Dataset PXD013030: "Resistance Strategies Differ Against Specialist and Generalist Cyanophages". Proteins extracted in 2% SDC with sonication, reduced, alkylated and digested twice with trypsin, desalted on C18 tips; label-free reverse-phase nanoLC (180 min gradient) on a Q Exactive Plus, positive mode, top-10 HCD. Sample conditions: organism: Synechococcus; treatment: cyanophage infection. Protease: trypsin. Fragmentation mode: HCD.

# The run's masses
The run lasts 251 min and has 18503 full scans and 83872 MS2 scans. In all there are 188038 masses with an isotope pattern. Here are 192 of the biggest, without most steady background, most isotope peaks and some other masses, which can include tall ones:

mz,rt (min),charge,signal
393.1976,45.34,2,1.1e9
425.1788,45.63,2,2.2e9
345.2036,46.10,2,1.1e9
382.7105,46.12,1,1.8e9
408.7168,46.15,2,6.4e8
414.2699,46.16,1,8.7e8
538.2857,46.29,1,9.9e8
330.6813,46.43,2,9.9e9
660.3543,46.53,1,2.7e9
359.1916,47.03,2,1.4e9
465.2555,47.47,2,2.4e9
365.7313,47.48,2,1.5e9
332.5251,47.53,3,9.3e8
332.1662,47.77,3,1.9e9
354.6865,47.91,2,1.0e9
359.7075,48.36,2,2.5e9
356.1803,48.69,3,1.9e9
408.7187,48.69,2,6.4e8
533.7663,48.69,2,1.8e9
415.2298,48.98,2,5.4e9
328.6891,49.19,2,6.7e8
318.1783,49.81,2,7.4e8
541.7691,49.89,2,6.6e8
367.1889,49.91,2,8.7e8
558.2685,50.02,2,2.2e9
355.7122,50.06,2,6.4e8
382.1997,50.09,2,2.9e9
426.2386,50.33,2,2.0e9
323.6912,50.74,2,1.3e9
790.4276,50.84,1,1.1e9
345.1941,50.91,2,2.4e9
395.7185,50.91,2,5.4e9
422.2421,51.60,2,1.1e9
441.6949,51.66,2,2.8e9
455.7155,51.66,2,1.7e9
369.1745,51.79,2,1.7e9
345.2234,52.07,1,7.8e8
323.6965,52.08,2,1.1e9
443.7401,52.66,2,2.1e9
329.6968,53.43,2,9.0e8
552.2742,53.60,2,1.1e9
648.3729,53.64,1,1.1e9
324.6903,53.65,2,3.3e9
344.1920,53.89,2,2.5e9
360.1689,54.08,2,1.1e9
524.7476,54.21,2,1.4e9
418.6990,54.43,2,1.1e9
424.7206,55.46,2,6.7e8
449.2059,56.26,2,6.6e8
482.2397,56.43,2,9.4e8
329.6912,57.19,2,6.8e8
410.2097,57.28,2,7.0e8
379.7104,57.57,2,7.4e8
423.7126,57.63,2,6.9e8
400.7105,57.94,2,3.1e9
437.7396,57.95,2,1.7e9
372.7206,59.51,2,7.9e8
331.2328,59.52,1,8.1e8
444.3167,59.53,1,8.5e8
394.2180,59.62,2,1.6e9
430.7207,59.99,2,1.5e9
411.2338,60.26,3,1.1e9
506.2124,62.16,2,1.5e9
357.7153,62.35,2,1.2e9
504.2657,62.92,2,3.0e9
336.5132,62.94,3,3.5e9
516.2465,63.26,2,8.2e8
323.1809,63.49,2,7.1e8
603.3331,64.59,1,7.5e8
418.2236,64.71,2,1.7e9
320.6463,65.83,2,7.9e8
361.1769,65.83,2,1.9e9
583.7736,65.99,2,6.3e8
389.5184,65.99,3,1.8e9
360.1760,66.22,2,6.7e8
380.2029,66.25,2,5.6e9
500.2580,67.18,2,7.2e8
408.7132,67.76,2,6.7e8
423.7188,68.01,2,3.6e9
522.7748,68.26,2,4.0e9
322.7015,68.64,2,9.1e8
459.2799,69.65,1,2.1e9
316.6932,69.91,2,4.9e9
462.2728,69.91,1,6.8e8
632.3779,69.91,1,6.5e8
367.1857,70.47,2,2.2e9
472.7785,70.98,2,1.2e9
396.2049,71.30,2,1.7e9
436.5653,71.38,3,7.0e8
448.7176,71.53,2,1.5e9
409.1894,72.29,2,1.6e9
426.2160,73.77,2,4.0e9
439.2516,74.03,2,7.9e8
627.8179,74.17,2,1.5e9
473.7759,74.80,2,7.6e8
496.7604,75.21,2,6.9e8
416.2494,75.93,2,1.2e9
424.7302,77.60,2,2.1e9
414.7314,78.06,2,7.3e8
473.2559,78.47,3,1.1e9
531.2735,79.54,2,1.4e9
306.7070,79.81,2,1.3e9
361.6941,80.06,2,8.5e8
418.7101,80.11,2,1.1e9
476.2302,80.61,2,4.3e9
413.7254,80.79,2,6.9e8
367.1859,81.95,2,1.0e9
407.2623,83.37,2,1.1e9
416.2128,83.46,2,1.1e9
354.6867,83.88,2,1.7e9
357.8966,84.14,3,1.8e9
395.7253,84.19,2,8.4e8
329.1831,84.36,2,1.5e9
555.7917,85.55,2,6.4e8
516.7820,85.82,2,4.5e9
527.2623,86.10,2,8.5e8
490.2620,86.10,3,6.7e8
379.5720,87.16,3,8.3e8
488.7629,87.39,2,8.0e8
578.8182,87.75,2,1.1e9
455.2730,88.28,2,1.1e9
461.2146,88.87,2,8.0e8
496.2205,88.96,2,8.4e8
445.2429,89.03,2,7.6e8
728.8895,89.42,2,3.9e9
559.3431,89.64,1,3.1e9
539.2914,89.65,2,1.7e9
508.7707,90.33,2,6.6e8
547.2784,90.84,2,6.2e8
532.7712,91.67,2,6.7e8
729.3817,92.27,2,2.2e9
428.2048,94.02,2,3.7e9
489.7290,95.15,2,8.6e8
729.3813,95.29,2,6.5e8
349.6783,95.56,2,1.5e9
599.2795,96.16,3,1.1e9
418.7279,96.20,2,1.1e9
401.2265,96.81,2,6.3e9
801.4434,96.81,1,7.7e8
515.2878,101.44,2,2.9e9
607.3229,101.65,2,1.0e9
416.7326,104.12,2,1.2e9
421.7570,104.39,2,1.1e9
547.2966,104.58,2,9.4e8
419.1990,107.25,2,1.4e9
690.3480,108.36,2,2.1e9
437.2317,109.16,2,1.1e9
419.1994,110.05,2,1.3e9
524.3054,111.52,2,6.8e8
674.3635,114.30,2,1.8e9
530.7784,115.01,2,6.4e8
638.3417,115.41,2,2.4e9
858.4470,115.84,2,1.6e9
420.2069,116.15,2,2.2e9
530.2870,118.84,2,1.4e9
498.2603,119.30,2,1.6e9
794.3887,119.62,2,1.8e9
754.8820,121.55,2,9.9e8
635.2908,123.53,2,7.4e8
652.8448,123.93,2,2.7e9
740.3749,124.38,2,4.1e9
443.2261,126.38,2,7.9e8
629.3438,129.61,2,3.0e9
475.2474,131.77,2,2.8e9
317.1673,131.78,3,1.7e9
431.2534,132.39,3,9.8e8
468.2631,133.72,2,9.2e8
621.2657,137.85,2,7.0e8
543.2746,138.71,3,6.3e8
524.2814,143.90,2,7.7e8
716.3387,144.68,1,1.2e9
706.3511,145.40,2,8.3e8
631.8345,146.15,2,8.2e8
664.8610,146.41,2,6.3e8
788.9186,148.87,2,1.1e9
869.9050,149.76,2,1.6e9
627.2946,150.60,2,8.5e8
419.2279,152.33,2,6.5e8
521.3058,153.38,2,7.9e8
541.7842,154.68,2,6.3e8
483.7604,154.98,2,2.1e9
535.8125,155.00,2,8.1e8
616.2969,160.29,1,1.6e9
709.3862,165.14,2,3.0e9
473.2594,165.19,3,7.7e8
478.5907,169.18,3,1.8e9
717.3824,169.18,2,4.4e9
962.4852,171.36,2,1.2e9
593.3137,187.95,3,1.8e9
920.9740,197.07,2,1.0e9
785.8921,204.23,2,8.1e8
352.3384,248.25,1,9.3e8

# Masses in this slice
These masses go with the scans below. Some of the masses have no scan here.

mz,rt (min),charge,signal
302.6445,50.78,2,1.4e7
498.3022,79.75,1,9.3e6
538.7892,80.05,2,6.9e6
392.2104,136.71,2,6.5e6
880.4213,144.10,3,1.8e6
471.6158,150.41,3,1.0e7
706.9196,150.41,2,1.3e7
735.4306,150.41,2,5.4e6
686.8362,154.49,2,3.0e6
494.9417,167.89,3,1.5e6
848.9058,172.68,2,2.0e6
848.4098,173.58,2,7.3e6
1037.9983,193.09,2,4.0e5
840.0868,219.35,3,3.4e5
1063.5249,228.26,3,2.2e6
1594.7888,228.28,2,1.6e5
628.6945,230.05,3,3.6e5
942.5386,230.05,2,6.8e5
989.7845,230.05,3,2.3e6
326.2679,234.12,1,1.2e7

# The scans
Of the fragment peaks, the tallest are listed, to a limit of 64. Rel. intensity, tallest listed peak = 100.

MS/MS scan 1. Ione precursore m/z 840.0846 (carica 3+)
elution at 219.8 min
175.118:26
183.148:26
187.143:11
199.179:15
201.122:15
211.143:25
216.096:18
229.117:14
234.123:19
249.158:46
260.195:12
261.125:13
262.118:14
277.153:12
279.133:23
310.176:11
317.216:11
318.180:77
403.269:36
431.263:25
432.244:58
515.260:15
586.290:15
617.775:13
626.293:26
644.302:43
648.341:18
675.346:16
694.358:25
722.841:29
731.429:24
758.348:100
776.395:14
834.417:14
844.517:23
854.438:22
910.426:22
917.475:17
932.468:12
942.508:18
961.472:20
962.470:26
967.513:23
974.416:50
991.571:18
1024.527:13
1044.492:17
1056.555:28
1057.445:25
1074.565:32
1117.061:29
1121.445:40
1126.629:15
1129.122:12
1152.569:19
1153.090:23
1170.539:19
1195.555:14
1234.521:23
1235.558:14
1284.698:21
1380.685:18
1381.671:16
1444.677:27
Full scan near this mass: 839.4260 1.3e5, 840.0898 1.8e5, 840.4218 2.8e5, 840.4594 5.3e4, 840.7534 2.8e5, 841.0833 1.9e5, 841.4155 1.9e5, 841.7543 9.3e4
Candidate peptides: {"IGFIPITC[+57.0215]ATPIIM[+15.9949]SEPM[+15.9949]GFYK": "high, 90%"}
Interpreted peaks:
- y(2), 310.176
- y(6), 758.348
- y(8), 974.416
- y(9), 1121.445
- y(10)^2, 617.775
- y(12), 1444.677
- y(12)^2, 722.841
- y(18)^2, 1044.492
- b(3), 318.180
- b(4), 431.263
- b(10), 1074.565
- b(12), 1284.698
- y(8)-CH4SO, 910.426
- y(10)-CH4SO, 1170.539
- y(12)-CH4SO, 1380.685
- b(10)-H2O, 1056.555
- a(4), 403.269
- PITC[+57.0215]AT internal, 644.302

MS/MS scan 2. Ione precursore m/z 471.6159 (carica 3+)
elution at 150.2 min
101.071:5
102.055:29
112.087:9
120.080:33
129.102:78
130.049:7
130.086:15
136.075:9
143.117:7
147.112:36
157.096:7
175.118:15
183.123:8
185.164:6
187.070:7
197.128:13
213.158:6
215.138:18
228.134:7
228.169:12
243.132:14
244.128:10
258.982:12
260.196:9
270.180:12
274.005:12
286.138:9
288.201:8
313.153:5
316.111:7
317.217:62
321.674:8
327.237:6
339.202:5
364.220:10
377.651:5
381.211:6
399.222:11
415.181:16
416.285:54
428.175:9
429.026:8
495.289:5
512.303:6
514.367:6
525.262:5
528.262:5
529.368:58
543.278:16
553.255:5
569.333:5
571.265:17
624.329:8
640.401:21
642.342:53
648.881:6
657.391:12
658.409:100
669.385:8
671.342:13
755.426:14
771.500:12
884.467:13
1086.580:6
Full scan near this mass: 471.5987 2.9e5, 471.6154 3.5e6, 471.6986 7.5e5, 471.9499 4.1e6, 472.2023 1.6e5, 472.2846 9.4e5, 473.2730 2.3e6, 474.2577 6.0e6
Candidate peptides: {"VKVGEEIEIVGIK": "very high, 99%"}
Interpreted peaks:
- y(1), 147.112
- y(2), 260.196
- y(3), 317.217
- y(4), 416.285
- y(5), 529.368
- y(6), 658.409
- y(7), 771.500
- y(12)^2, 657.391
- b(2), 228.169
- b(3), 327.237
- b(6), 642.342
- b(6)^2, 321.674
- b(7), 755.426
- b(8), 884.467
- y(1)-H2O, 129.102
- y(1)-NH3, 130.086
- y(6)-H2O, 640.401
- b(5)-H2O, 495.289
- b(6)-H2O, 624.329
- VG internal, 157.096
- IV-CO internal, 185.164
- GE internal, 187.070
- IV internal, 213.158
- EI-CO internal, 215.138
- EI internal, 243.132
- IVG internal, 270.180
- VGE internal, 286.138
- GEE internal, 316.111
- EIVG internal, 399.222
- VGEE internal, 415.181
- E immonium, 102.055

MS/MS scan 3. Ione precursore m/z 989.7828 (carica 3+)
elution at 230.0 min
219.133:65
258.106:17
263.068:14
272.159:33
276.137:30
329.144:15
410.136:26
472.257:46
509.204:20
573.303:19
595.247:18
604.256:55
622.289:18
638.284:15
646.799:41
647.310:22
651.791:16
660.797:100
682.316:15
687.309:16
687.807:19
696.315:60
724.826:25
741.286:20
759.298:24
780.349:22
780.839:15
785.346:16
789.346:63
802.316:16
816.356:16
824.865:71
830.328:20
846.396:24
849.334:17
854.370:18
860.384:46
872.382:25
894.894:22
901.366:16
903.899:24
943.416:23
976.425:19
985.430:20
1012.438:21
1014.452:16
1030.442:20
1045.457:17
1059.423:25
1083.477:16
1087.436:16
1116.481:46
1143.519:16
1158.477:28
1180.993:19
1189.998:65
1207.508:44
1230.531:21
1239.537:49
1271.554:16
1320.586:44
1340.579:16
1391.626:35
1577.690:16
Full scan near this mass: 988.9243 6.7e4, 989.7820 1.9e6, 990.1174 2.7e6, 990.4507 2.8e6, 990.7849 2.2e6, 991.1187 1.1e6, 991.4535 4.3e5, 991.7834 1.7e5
Candidate peptides: {"KM[+15.9949]PVTTGDC[+57.0215]SNIAGEAASYFDM[+15.9949]VISAIS": "very high, 99%"}
Interpreted peaks:
- y(2), 219.133
- b(2), 276.137
- b(4), 472.257
- b(5), 573.303
- b(8), 846.396
- b(11), 1207.508
- b(11)^2, 604.256
- b(12), 1320.586
- b(12)^2, 660.797
- b(13), 1391.626
- b(13)^2, 696.315
- b(14)^2, 724.826
- b(15), 1577.690
- b(15)^2, 789.346
- b(16)^2, 824.865
- b(17)^2, 860.384
- b(18)^2, 903.899
- b(19)^2, 985.430
- b(21)^2, 1116.481
- b(22)^2, 1189.998
- b(23)^2, 1239.537
- y(3)-H2O, 272.159
- b(11)-H2O^2, 595.247
- b(12)-H2O^2, 651.791
- b(13)-H2O^2, 687.309
- b(13)-NH3^2, 687.807
- b(15)-H2O^2, 780.349
- b(15)-NH3^2, 780.839
- b(16)-NH3^2, 816.356
- b(18)-H2O^2, 894.894
- b(19)-H2O^2, 976.425
- b(22)-H2O^2, 1180.993
- b(23)-H2O^2, 1230.531
- AGE internal, 258.106
- DM[+15.9949] internal, 263.068
- AGEA internal, 329.144
- FDM[+15.9949] internal, 410.136
- FDM[+15.9949]V internal, 509.204

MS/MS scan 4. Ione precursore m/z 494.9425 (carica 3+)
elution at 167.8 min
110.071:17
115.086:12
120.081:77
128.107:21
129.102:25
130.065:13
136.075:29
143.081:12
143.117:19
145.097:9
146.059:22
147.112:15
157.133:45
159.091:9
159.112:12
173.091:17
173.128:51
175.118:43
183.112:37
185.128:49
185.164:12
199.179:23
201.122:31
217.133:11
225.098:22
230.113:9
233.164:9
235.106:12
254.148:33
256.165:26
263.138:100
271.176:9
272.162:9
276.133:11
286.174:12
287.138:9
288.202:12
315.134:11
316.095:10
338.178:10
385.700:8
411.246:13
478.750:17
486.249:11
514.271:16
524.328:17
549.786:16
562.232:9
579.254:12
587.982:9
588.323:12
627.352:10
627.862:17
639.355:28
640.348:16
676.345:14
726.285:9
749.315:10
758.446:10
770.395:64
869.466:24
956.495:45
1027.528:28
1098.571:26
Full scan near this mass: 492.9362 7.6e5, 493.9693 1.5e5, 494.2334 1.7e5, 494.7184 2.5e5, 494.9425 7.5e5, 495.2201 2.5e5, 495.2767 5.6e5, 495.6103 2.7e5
Candidate peptides: {"VTALAASVMDLHVR": "very high, 99%"}
Interpreted peaks:
- y(1), 175.118
- y(3), 411.246
- y(4), 524.328
- y(5), 639.355
- y(6), 770.395
- y(6)^2, 385.700
- y(7), 869.466
- y(8), 956.495
- y(8)^2, 478.750
- y(9), 1027.528
- y(9)^2, 514.271
- y(10), 1098.571
- y(10)^2, 549.786
- b(2), 201.122
- b(3), 272.162
- b(2)-H2O, 183.112
- b(3)-H2O, 254.148
- a(2), 173.128
- AAS internal, 230.113
- ALA internal, 256.165
- TAL internal, 286.174
- H immonium, 110.071

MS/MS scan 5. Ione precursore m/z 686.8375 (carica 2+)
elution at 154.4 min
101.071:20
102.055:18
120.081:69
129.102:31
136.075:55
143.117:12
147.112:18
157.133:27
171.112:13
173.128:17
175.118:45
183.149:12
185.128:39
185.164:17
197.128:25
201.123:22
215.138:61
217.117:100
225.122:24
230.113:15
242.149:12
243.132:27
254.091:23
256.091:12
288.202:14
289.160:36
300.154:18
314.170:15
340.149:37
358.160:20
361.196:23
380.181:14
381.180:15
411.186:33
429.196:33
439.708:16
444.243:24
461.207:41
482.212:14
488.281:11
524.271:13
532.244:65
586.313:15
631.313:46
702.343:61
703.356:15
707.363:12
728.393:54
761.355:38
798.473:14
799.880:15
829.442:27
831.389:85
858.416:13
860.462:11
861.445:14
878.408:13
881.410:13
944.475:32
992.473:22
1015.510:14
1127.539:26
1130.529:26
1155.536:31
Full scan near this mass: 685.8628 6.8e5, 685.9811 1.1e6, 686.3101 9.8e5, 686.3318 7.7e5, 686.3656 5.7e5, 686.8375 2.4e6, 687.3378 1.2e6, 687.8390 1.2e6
Candidate peptides: {"ELDALEAVAGDGGR": "very high, 99%"}
Interpreted peaks:
- y(1), 175.118
- y(3), 289.160
- y(5), 461.207
- y(6), 532.244
- y(7), 631.313
- y(8), 702.343
- y(9), 831.389
- y(10), 944.475
- y(11), 1015.510
- y(12), 1130.529
- b(2), 243.132
- b(3), 358.160
- b(4), 429.196
- b(2)-H2O, 225.122
- b(3)-H2O, 340.149
- b(4)-H2O, 411.186
- b(5)-H2O, 524.271
- a(1), 102.055
- a(2), 215.138
- AV-CO internal, 143.117
- AL-CO internal, 157.133
- AV internal, 171.112
- AL internal, 185.128
- AVA internal, 242.149
- LDA internal, 300.154
- ALE internal, 314.170

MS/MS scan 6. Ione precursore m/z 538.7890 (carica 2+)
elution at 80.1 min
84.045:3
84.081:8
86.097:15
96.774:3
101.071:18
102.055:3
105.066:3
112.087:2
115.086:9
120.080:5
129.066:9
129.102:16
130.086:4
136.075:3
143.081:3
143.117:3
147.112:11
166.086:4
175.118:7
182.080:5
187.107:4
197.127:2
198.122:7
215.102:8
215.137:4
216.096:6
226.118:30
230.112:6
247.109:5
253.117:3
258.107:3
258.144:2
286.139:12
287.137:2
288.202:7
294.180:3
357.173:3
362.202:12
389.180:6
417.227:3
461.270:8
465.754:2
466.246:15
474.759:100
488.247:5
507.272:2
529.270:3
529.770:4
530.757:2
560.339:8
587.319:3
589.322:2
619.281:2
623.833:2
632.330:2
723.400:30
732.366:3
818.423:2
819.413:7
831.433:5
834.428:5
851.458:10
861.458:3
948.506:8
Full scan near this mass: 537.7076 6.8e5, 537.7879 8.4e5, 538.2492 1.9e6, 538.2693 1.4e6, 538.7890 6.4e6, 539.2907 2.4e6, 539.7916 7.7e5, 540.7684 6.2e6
Candidate peptides: {"GAPQYVVSQK": "very high, 99%"}
Interpreted peaks:
- y(1), 147.112
- y(3), 362.202
- y(4), 461.270
- y(5), 560.339
- y(6), 723.400
- y(7), 851.458
- y(8), 948.506
- y(8)^2, 474.759
- b(2), 129.066
- b(3), 226.118
- y(1)-H2O, 129.102
- y(1)-NH3, 130.086
- y(2)-NH3, 258.144
- y(7)-NH3, 834.428
- y(7)-H2O^2, 417.227
- y(8)-H2O^2, 465.754
- y(8)-NH3^2, 466.246
- a(2), 101.071
- a(3), 198.122
- VS internal, 187.107
- SQ internal, 216.096
- PQY internal, 389.180
- PQYV internal, 488.247
- PQYVV internal, 587.319
- Q-NH3 immonium, 84.045
- K-NH3 immonium, 84.081
- Y immonium, 136.075

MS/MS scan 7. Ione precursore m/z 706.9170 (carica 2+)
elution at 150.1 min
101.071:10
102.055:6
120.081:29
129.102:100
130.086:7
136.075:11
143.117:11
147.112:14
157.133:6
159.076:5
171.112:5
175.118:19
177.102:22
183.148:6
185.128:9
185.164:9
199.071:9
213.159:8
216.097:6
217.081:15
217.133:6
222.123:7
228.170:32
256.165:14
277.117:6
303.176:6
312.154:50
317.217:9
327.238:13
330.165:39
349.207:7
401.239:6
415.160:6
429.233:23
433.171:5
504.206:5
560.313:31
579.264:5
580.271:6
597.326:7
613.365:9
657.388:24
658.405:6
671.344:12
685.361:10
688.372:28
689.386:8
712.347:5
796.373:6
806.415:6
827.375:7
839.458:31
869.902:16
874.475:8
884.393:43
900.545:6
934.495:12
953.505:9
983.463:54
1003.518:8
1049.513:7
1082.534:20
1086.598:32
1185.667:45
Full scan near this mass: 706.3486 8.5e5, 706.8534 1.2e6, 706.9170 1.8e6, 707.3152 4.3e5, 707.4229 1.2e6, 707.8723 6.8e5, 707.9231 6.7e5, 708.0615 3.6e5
The same neutral mass as scan 2, in a different charge state and at about the same time. Shared peaks include scan 2's b(2), b(3), y(1), y(3), y(6) and y(12)^2.
Candidate peptides: {"VKVGEEIEIVGIK": "very high, 99%"}
Interpreted peaks:
- y(1), 147.112
- y(3), 317.217
- y(6), 658.405
- y(8), 900.545
- y(10), 1086.598
- y(11), 1185.667
- y(12)^2, 657.388
- b(2), 228.170
- b(3), 327.238
- y(1)-H2O, 129.102
- y(1)-NH3, 130.086
- E immonium, 102.055
Likely co-fragmented peptide: DTLVVGDDTFTTK [z=2] - b(2) 217.081, b(3) 330.165, y(3) 349.207, b(4) 429.233, y(5) 597.326, y(6) 712.347, y(7) 827.375, y(8) 884.393, y(9) 983.463, y(10) 1082.534

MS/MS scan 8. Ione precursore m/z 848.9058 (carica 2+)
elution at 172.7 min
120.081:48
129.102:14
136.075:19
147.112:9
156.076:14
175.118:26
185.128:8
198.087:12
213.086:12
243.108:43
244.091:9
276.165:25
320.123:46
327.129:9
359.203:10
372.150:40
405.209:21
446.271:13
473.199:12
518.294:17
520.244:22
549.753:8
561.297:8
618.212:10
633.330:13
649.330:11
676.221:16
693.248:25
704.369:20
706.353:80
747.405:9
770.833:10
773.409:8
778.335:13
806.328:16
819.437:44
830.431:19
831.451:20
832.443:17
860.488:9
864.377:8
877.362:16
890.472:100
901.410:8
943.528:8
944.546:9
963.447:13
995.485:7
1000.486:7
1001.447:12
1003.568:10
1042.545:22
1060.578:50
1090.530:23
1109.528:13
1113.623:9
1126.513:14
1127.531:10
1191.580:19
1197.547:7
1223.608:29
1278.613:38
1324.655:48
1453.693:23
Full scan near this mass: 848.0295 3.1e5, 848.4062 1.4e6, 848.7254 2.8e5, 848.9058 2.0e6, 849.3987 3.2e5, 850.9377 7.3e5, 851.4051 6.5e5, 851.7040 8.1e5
Candidate peptides: {"DGFVSTN[+0.9840]DLSVDGLTR": "high, 95%"}
Interpreted peaks:
- y(1), 175.118
- y(2), 276.165
- y(4), 446.271
- y(5), 561.297
- y(8), 860.488
- y(10), 1090.530
- y(11), 1191.580
- y(12), 1278.613
- b(3), 320.123
- F immonium, 120.081

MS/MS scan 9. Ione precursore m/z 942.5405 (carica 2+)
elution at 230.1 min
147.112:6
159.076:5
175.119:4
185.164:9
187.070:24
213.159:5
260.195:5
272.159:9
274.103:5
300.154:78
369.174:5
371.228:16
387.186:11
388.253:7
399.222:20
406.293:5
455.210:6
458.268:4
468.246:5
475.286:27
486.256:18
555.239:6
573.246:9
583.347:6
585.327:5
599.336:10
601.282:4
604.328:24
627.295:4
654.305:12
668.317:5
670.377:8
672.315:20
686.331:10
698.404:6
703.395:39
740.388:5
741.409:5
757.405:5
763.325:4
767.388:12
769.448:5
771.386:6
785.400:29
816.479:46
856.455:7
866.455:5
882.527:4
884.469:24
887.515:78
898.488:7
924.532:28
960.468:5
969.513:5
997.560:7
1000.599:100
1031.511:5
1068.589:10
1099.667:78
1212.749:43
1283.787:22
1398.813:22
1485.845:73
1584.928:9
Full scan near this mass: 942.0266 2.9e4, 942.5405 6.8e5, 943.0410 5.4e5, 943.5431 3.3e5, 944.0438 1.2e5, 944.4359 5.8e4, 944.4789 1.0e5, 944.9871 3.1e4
Candidate peptides: {"GELVSDALVLAIVESQLK": "very high, 99%"}
Interpreted peaks:
- y(1), 147.112
- y(2), 260.195
- y(3), 388.253
- y(4), 475.286
- y(5), 604.328
- y(6), 703.395
- y(7), 816.479
- y(8), 887.515
- y(9), 1000.599
- y(10), 1099.667
- y(11), 1212.749
- y(12), 1283.787
- y(13), 1398.813
- y(14), 1485.845
- b(2), 187.070
- b(3), 300.154
- b(4), 399.222
- b(5), 486.256
- b(6), 601.282
- b(7), 672.315
- b(8), 785.400
- b(9), 884.469
- b(10), 997.560
- b(11), 1068.589
- y(3)-NH3, 371.228
- b(5)-H2O, 468.246
- b(7)-H2O, 654.305
- b(8)-H2O, 767.388
- b(9)-H2O, 866.455
- a(2), 159.076
- a(3), 272.159
- a(8), 757.405
- LV-CO internal, 185.164
- LV internal, 213.159
- SDA internal, 274.103
- SDAL internal, 387.186

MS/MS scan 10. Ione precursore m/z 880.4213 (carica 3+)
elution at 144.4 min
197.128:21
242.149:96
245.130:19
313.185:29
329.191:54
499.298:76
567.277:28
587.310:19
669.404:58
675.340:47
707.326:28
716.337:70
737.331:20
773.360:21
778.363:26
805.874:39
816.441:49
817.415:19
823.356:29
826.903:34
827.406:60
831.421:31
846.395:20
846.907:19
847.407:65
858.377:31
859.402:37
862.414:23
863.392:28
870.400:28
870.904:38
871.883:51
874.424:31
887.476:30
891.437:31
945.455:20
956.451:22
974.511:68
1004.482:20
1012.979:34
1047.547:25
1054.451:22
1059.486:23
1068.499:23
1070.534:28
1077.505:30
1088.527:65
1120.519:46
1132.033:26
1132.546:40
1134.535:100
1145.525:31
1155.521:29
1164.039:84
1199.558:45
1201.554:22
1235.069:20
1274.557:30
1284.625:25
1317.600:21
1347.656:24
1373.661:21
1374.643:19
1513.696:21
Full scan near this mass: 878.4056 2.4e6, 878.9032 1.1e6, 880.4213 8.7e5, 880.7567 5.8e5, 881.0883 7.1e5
Candidate peptides: {"GLAASSQNEYKENLC[+57.0215]SAM[+15.9949]GIGIGPR": "very high, 99%"}
Interpreted peaks:
- y(3), 329.191
- y(5), 499.298
- y(7), 669.404
- y(8), 816.441
- y(9), 887.476
- y(10), 974.511
- y(11), 1134.535
- y(16)^2, 891.437
- y(18)^2, 1012.979
- y(20)^2, 1120.519
- y(21)^2, 1164.039
- y(22)^2, 1199.558
- y(23)^2, 1235.069
- b(3), 242.149
- b(4), 313.185
- y(11)-CH4SO, 1070.534
- y(14)-NH3^2, 737.331
- y(19)-NH3^2, 1068.499
- y(20)-CH4SO^2, 1088.527
- y(21)-CH4SO^2, 1132.033
- y(21)-NH3^2, 1155.521
- b(13)-H2O, 1374.643
- precursor-H2O^3, 874.424

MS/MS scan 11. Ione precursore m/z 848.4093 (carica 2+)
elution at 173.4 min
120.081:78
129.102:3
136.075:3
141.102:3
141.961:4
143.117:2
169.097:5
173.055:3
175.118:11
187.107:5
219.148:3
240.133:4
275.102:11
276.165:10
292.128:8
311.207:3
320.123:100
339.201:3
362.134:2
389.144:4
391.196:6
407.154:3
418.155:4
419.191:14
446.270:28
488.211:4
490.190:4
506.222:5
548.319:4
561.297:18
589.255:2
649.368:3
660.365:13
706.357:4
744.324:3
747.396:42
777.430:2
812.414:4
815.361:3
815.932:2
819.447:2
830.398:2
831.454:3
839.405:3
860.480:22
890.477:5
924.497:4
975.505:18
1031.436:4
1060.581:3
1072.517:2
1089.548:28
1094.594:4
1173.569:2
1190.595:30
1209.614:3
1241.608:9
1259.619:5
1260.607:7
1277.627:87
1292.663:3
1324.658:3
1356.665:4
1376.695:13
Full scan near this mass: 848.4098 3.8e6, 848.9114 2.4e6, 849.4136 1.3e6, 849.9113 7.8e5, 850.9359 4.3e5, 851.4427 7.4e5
Against scan 8, this peptide measures about 0.99 Da lighter. The peaks in common include that scan's b(3), y(1), y(2), y(4), y(5) and y(8). Moved by the same mass: that scan's y(10) to 1089.548, y(11) to 1190.595, y(12) to 1277.627.
Candidate peptides: {"DGFVSTNDLSVDGLTR": "very high, 99%"}
Interpreted peaks:
- y(1), 175.118
- y(2), 276.165
- y(4), 446.270
- y(5), 561.297
- y(6), 660.365
- y(7), 747.396
- y(8), 860.480
- y(9), 975.505
- y(10), 1089.548
- y(11), 1190.595
- y(12), 1277.627
- y(13), 1376.695
- b(2), 173.055
- b(3), 320.123
- b(4), 419.191
- b(5), 506.222
- y(10)-NH3, 1072.517
- y(11)-NH3, 1173.569
- y(12)-H2O, 1259.619
- y(12)-NH3, 1260.607
- b(5)-H2O, 488.211
- b(6)-H2O, 589.255
- a(3), 292.128
- a(4), 391.196
- precursor-H2O^2, 839.405
- VS-H2O internal, 169.097
- VS internal, 187.107
- STND internal, 418.155
- F immonium, 120.081

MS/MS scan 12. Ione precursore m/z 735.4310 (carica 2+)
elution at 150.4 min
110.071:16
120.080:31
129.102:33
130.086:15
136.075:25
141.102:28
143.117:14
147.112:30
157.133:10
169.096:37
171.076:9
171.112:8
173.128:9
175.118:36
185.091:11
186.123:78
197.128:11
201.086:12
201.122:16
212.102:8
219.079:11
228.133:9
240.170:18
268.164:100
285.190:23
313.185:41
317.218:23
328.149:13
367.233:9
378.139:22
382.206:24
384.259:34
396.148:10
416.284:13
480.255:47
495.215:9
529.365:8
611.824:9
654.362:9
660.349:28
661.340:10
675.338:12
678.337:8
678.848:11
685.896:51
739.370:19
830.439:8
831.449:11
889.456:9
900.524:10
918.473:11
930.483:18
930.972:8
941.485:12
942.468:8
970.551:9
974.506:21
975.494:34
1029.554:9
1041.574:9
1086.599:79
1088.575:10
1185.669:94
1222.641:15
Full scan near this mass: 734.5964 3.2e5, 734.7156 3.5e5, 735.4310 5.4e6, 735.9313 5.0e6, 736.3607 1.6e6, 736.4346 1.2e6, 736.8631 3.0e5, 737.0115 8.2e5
Compared with scan 2, the neutral mass is about 57.02 Da heavier. Recurring here: that scan's y(1), y(3), y(4) and y(5). Moved by the same mass, divided by the ion's charge: scan 2's b(2) to 285.190, b(3) to 384.259, b(8) to 941.485, y(12)^2 to 685.896.
Candidate peptides: {"VK[+57.0215]VGEEIEIVGIK": "moderate, 70%", "something unlisted": "very low, 30%"}
Interpreted peaks:
- y(1), 147.112
- y(3), 317.218
- y(4), 416.284
- y(5), 529.365
- y(8), 900.524
- y(10), 1086.599
- y(11), 1185.669
- y(12)^2, 685.896
- b(2), 285.190
- b(3), 384.259
- b(8), 941.485
- y(1)-H2O, 129.102
- y(1)-NH3, 130.086
- b(2)-NH3, 268.164
- b(3)-NH3, 367.233

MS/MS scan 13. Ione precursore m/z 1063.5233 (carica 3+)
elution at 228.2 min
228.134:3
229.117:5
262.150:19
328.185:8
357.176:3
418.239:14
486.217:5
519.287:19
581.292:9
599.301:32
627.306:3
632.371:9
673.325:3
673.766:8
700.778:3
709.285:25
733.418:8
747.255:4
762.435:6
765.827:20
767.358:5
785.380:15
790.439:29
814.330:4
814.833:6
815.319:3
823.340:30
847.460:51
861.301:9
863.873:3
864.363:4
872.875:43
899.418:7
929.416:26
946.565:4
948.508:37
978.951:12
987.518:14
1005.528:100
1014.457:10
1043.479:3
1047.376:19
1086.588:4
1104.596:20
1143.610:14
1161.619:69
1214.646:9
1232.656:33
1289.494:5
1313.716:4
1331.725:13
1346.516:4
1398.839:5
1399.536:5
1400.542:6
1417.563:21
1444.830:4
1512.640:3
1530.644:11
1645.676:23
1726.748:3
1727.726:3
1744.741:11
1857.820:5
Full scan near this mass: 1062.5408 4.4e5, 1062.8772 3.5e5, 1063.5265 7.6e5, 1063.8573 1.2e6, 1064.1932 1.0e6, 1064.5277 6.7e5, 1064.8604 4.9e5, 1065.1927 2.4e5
Candidate peptides: {"TTGPEIWNDC[+57.0215]DGAIDVLVAGVGTGGTITGVSR": "very high, 99%"}
Interpreted peaks:
- y(2), 262.150
- y(4), 418.239
- y(5), 519.287
- y(6), 632.371
- y(7), 733.418
- y(8), 790.439
- y(9), 847.460
- y(10), 948.508
- y(11), 1005.528
- y(12), 1104.596
- y(13), 1161.619
- y(14), 1232.656
- y(15), 1331.725
- b(4), 357.176
- b(5), 486.217
- b(6), 599.301
- b(7), 785.380
- b(8), 899.418
- b(9), 1014.457
- b(11), 1289.494
- b(12), 1346.516
- b(13), 1417.563
- b(14), 1530.644
- b(15), 1645.676
- b(16), 1744.741
- b(17), 1857.820
- y(11)-H2O, 987.518
- y(12)-H2O, 1086.588
- y(13)-H2O, 1143.610
- y(14)-H2O, 1214.646
- y(15)-H2O, 1313.716
- b(6)-H2O, 581.292
- b(13)-NH3, 1400.542
- b(14)-H2O, 1512.640
- b(16)-NH3, 1727.726
- VAG internal, 228.134
- ID internal, 229.117
- IDV internal, 328.185

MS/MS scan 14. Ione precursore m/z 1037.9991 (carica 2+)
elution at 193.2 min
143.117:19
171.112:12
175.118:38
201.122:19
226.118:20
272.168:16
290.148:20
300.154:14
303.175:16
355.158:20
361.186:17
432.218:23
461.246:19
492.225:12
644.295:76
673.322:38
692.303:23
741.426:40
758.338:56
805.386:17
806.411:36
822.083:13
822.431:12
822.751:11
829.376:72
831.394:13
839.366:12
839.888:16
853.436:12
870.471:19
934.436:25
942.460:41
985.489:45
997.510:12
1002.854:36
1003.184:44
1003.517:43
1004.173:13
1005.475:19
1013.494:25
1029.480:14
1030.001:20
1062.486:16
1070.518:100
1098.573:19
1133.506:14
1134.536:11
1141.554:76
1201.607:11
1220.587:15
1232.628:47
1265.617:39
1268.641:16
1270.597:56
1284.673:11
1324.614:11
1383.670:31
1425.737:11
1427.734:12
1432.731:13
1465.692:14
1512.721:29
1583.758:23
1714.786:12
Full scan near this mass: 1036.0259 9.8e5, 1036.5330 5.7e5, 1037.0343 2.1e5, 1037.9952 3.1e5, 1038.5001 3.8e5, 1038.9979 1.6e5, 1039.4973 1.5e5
Candidate peptides: {"AFAAMAELEAGAIANPDEQR": "very high, 99%"}
Interpreted peaks:
- y(1), 175.118
- y(2), 303.175
- y(3), 432.218
- y(5), 644.295
- y(6), 758.338
- y(7), 829.376
- y(8), 942.460
- y(9), 1013.494
- y(10), 1070.518
- y(11), 1141.554
- y(12), 1270.597
- y(13), 1383.670
- y(14), 1512.721
- y(15), 1583.758
- y(16), 1714.786
- b(3), 290.148
- b(4), 361.186
- b(5), 492.225
- b(7), 692.303
- b(8), 805.386
- b(9), 934.436
- b(10), 1005.475
- b(11), 1062.486
- precursor-NH3^2, 1029.480

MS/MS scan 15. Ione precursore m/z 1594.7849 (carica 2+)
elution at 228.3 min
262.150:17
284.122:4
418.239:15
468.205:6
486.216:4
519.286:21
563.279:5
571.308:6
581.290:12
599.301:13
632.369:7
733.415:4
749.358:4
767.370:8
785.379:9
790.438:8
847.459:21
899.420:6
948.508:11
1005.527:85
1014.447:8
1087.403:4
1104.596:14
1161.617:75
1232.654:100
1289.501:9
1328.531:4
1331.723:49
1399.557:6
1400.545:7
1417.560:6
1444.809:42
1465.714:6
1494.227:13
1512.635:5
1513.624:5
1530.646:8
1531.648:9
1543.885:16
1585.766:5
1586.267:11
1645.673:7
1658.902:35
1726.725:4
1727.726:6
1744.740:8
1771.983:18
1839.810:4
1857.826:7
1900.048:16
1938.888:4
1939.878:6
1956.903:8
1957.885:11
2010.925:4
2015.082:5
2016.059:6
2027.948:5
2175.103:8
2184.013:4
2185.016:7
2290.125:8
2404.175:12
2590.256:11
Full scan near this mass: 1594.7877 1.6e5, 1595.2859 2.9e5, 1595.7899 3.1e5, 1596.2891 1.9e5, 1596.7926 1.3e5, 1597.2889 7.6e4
The same neutral mass as scan 13, in a different charge state and at about the same time. Recurring here: that scan's y(8), y(9), y(10), y(11), y(12), y(13), y(14) and y(15).
Candidate peptides: {"TTGPEIWNDC[+57.0215]DGAIDVLVAGVGTGGTITGVSR": "very high, 99%"}
Interpreted peaks:
- y(2), 262.150
- y(4), 418.239
- y(5), 519.286
- y(6), 632.369
- y(7), 733.415
- y(8), 790.438
- y(9), 847.459
- y(10), 948.508
- y(11), 1005.527
- y(12), 1104.596
- y(13), 1161.617
- y(14), 1232.654
- y(15), 1331.723
- y(16), 1444.809
- y(17), 1543.885
- y(18), 1658.902
- y(19), 1771.983
- y(21), 1900.048
- y(22), 2015.082
- y(23), 2175.103
- y(24), 2290.125
- y(25), 2404.175
- y(26), 2590.256
- b(5), 486.216
- b(6), 599.301
- b(7), 785.379
- b(8), 899.420
- b(9), 1014.447
- b(11), 1289.501
- b(13), 1417.560
- b(14), 1530.646
- b(15), 1645.673
- b(16), 1744.740
- b(17), 1857.826
- b(18), 1956.903
- b(21), 2184.013
- b(5)-H2O, 468.205
- b(6)-H2O, 581.290
- b(7)-H2O, 767.370
- b(13)-H2O, 1399.557
- b(13)-NH3, 1400.545
- b(14)-H2O, 1512.635
- b(14)-NH3, 1513.624
- b(16)-H2O, 1726.725
- b(16)-NH3, 1727.726
- b(17)-H2O, 1839.810
- b(18)-H2O, 1938.888
- b(18)-NH3, 1939.878
- a(6), 571.308
- precursor-H2O^2, 1585.766
- precursor-NH3^2, 1586.267
- GPE internal, 284.122
- b(14) 13C, 1531.648
- b(21) 13C, 2185.016

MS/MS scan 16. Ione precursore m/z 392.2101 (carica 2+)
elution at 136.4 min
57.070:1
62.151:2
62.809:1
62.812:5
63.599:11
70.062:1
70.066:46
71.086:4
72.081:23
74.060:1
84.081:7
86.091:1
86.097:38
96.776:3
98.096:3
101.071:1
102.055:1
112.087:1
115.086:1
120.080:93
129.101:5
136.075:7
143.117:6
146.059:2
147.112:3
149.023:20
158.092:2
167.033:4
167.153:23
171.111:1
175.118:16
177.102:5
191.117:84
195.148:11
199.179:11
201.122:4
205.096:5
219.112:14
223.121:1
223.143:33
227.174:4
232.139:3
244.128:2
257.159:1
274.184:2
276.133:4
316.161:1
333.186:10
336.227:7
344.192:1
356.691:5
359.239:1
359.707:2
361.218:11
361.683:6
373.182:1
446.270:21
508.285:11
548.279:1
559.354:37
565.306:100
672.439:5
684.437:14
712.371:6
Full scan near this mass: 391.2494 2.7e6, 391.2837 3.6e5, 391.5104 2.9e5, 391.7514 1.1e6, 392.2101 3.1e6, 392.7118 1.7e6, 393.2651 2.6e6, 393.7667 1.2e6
Candidate peptides: none found

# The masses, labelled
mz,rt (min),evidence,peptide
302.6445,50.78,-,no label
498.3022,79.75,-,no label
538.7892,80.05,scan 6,GAPQYVVSQK
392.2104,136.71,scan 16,no label
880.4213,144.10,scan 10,GLAASSQNEYKENLC[+57.0215]SAM[+15.9949]GIGIGPR
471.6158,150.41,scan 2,VKVGEEIEIVGIK
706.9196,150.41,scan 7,VKVGEEIEIVGIK
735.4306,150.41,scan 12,VK[+57.0215]VGEEIEIVGIK (uncertain)
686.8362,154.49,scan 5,ELDALEAVAGDGGR
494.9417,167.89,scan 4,VTALAASVMDLHVR
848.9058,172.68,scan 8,DGFVSTN[+0.9840]DLSVDGLTR
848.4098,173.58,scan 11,DGFVSTNDLSVDGLTR
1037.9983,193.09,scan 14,AFAAMAELEAGAIANPDEQR
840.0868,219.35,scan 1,IGFIPITC[+57.0215]ATPIIM[+15.9949]SEPM[+15.9949]GFYK
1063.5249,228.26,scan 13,TTGPEIWNDC[+57.0215]DGAIDVLVAGVGTGGTITGVSR
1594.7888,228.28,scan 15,TTGPEIWNDC[+57.0215]DGAIDVLVAGVGTGGTITGVSR
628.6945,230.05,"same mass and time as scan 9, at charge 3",GELVSDALVLAIVESQLK
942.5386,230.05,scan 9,GELVSDALVLAIVESQLK
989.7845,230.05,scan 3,KM[+15.9949]PVTTGDC[+57.0215]SNIAGEAASYFDM[+15.9949]VISAIS
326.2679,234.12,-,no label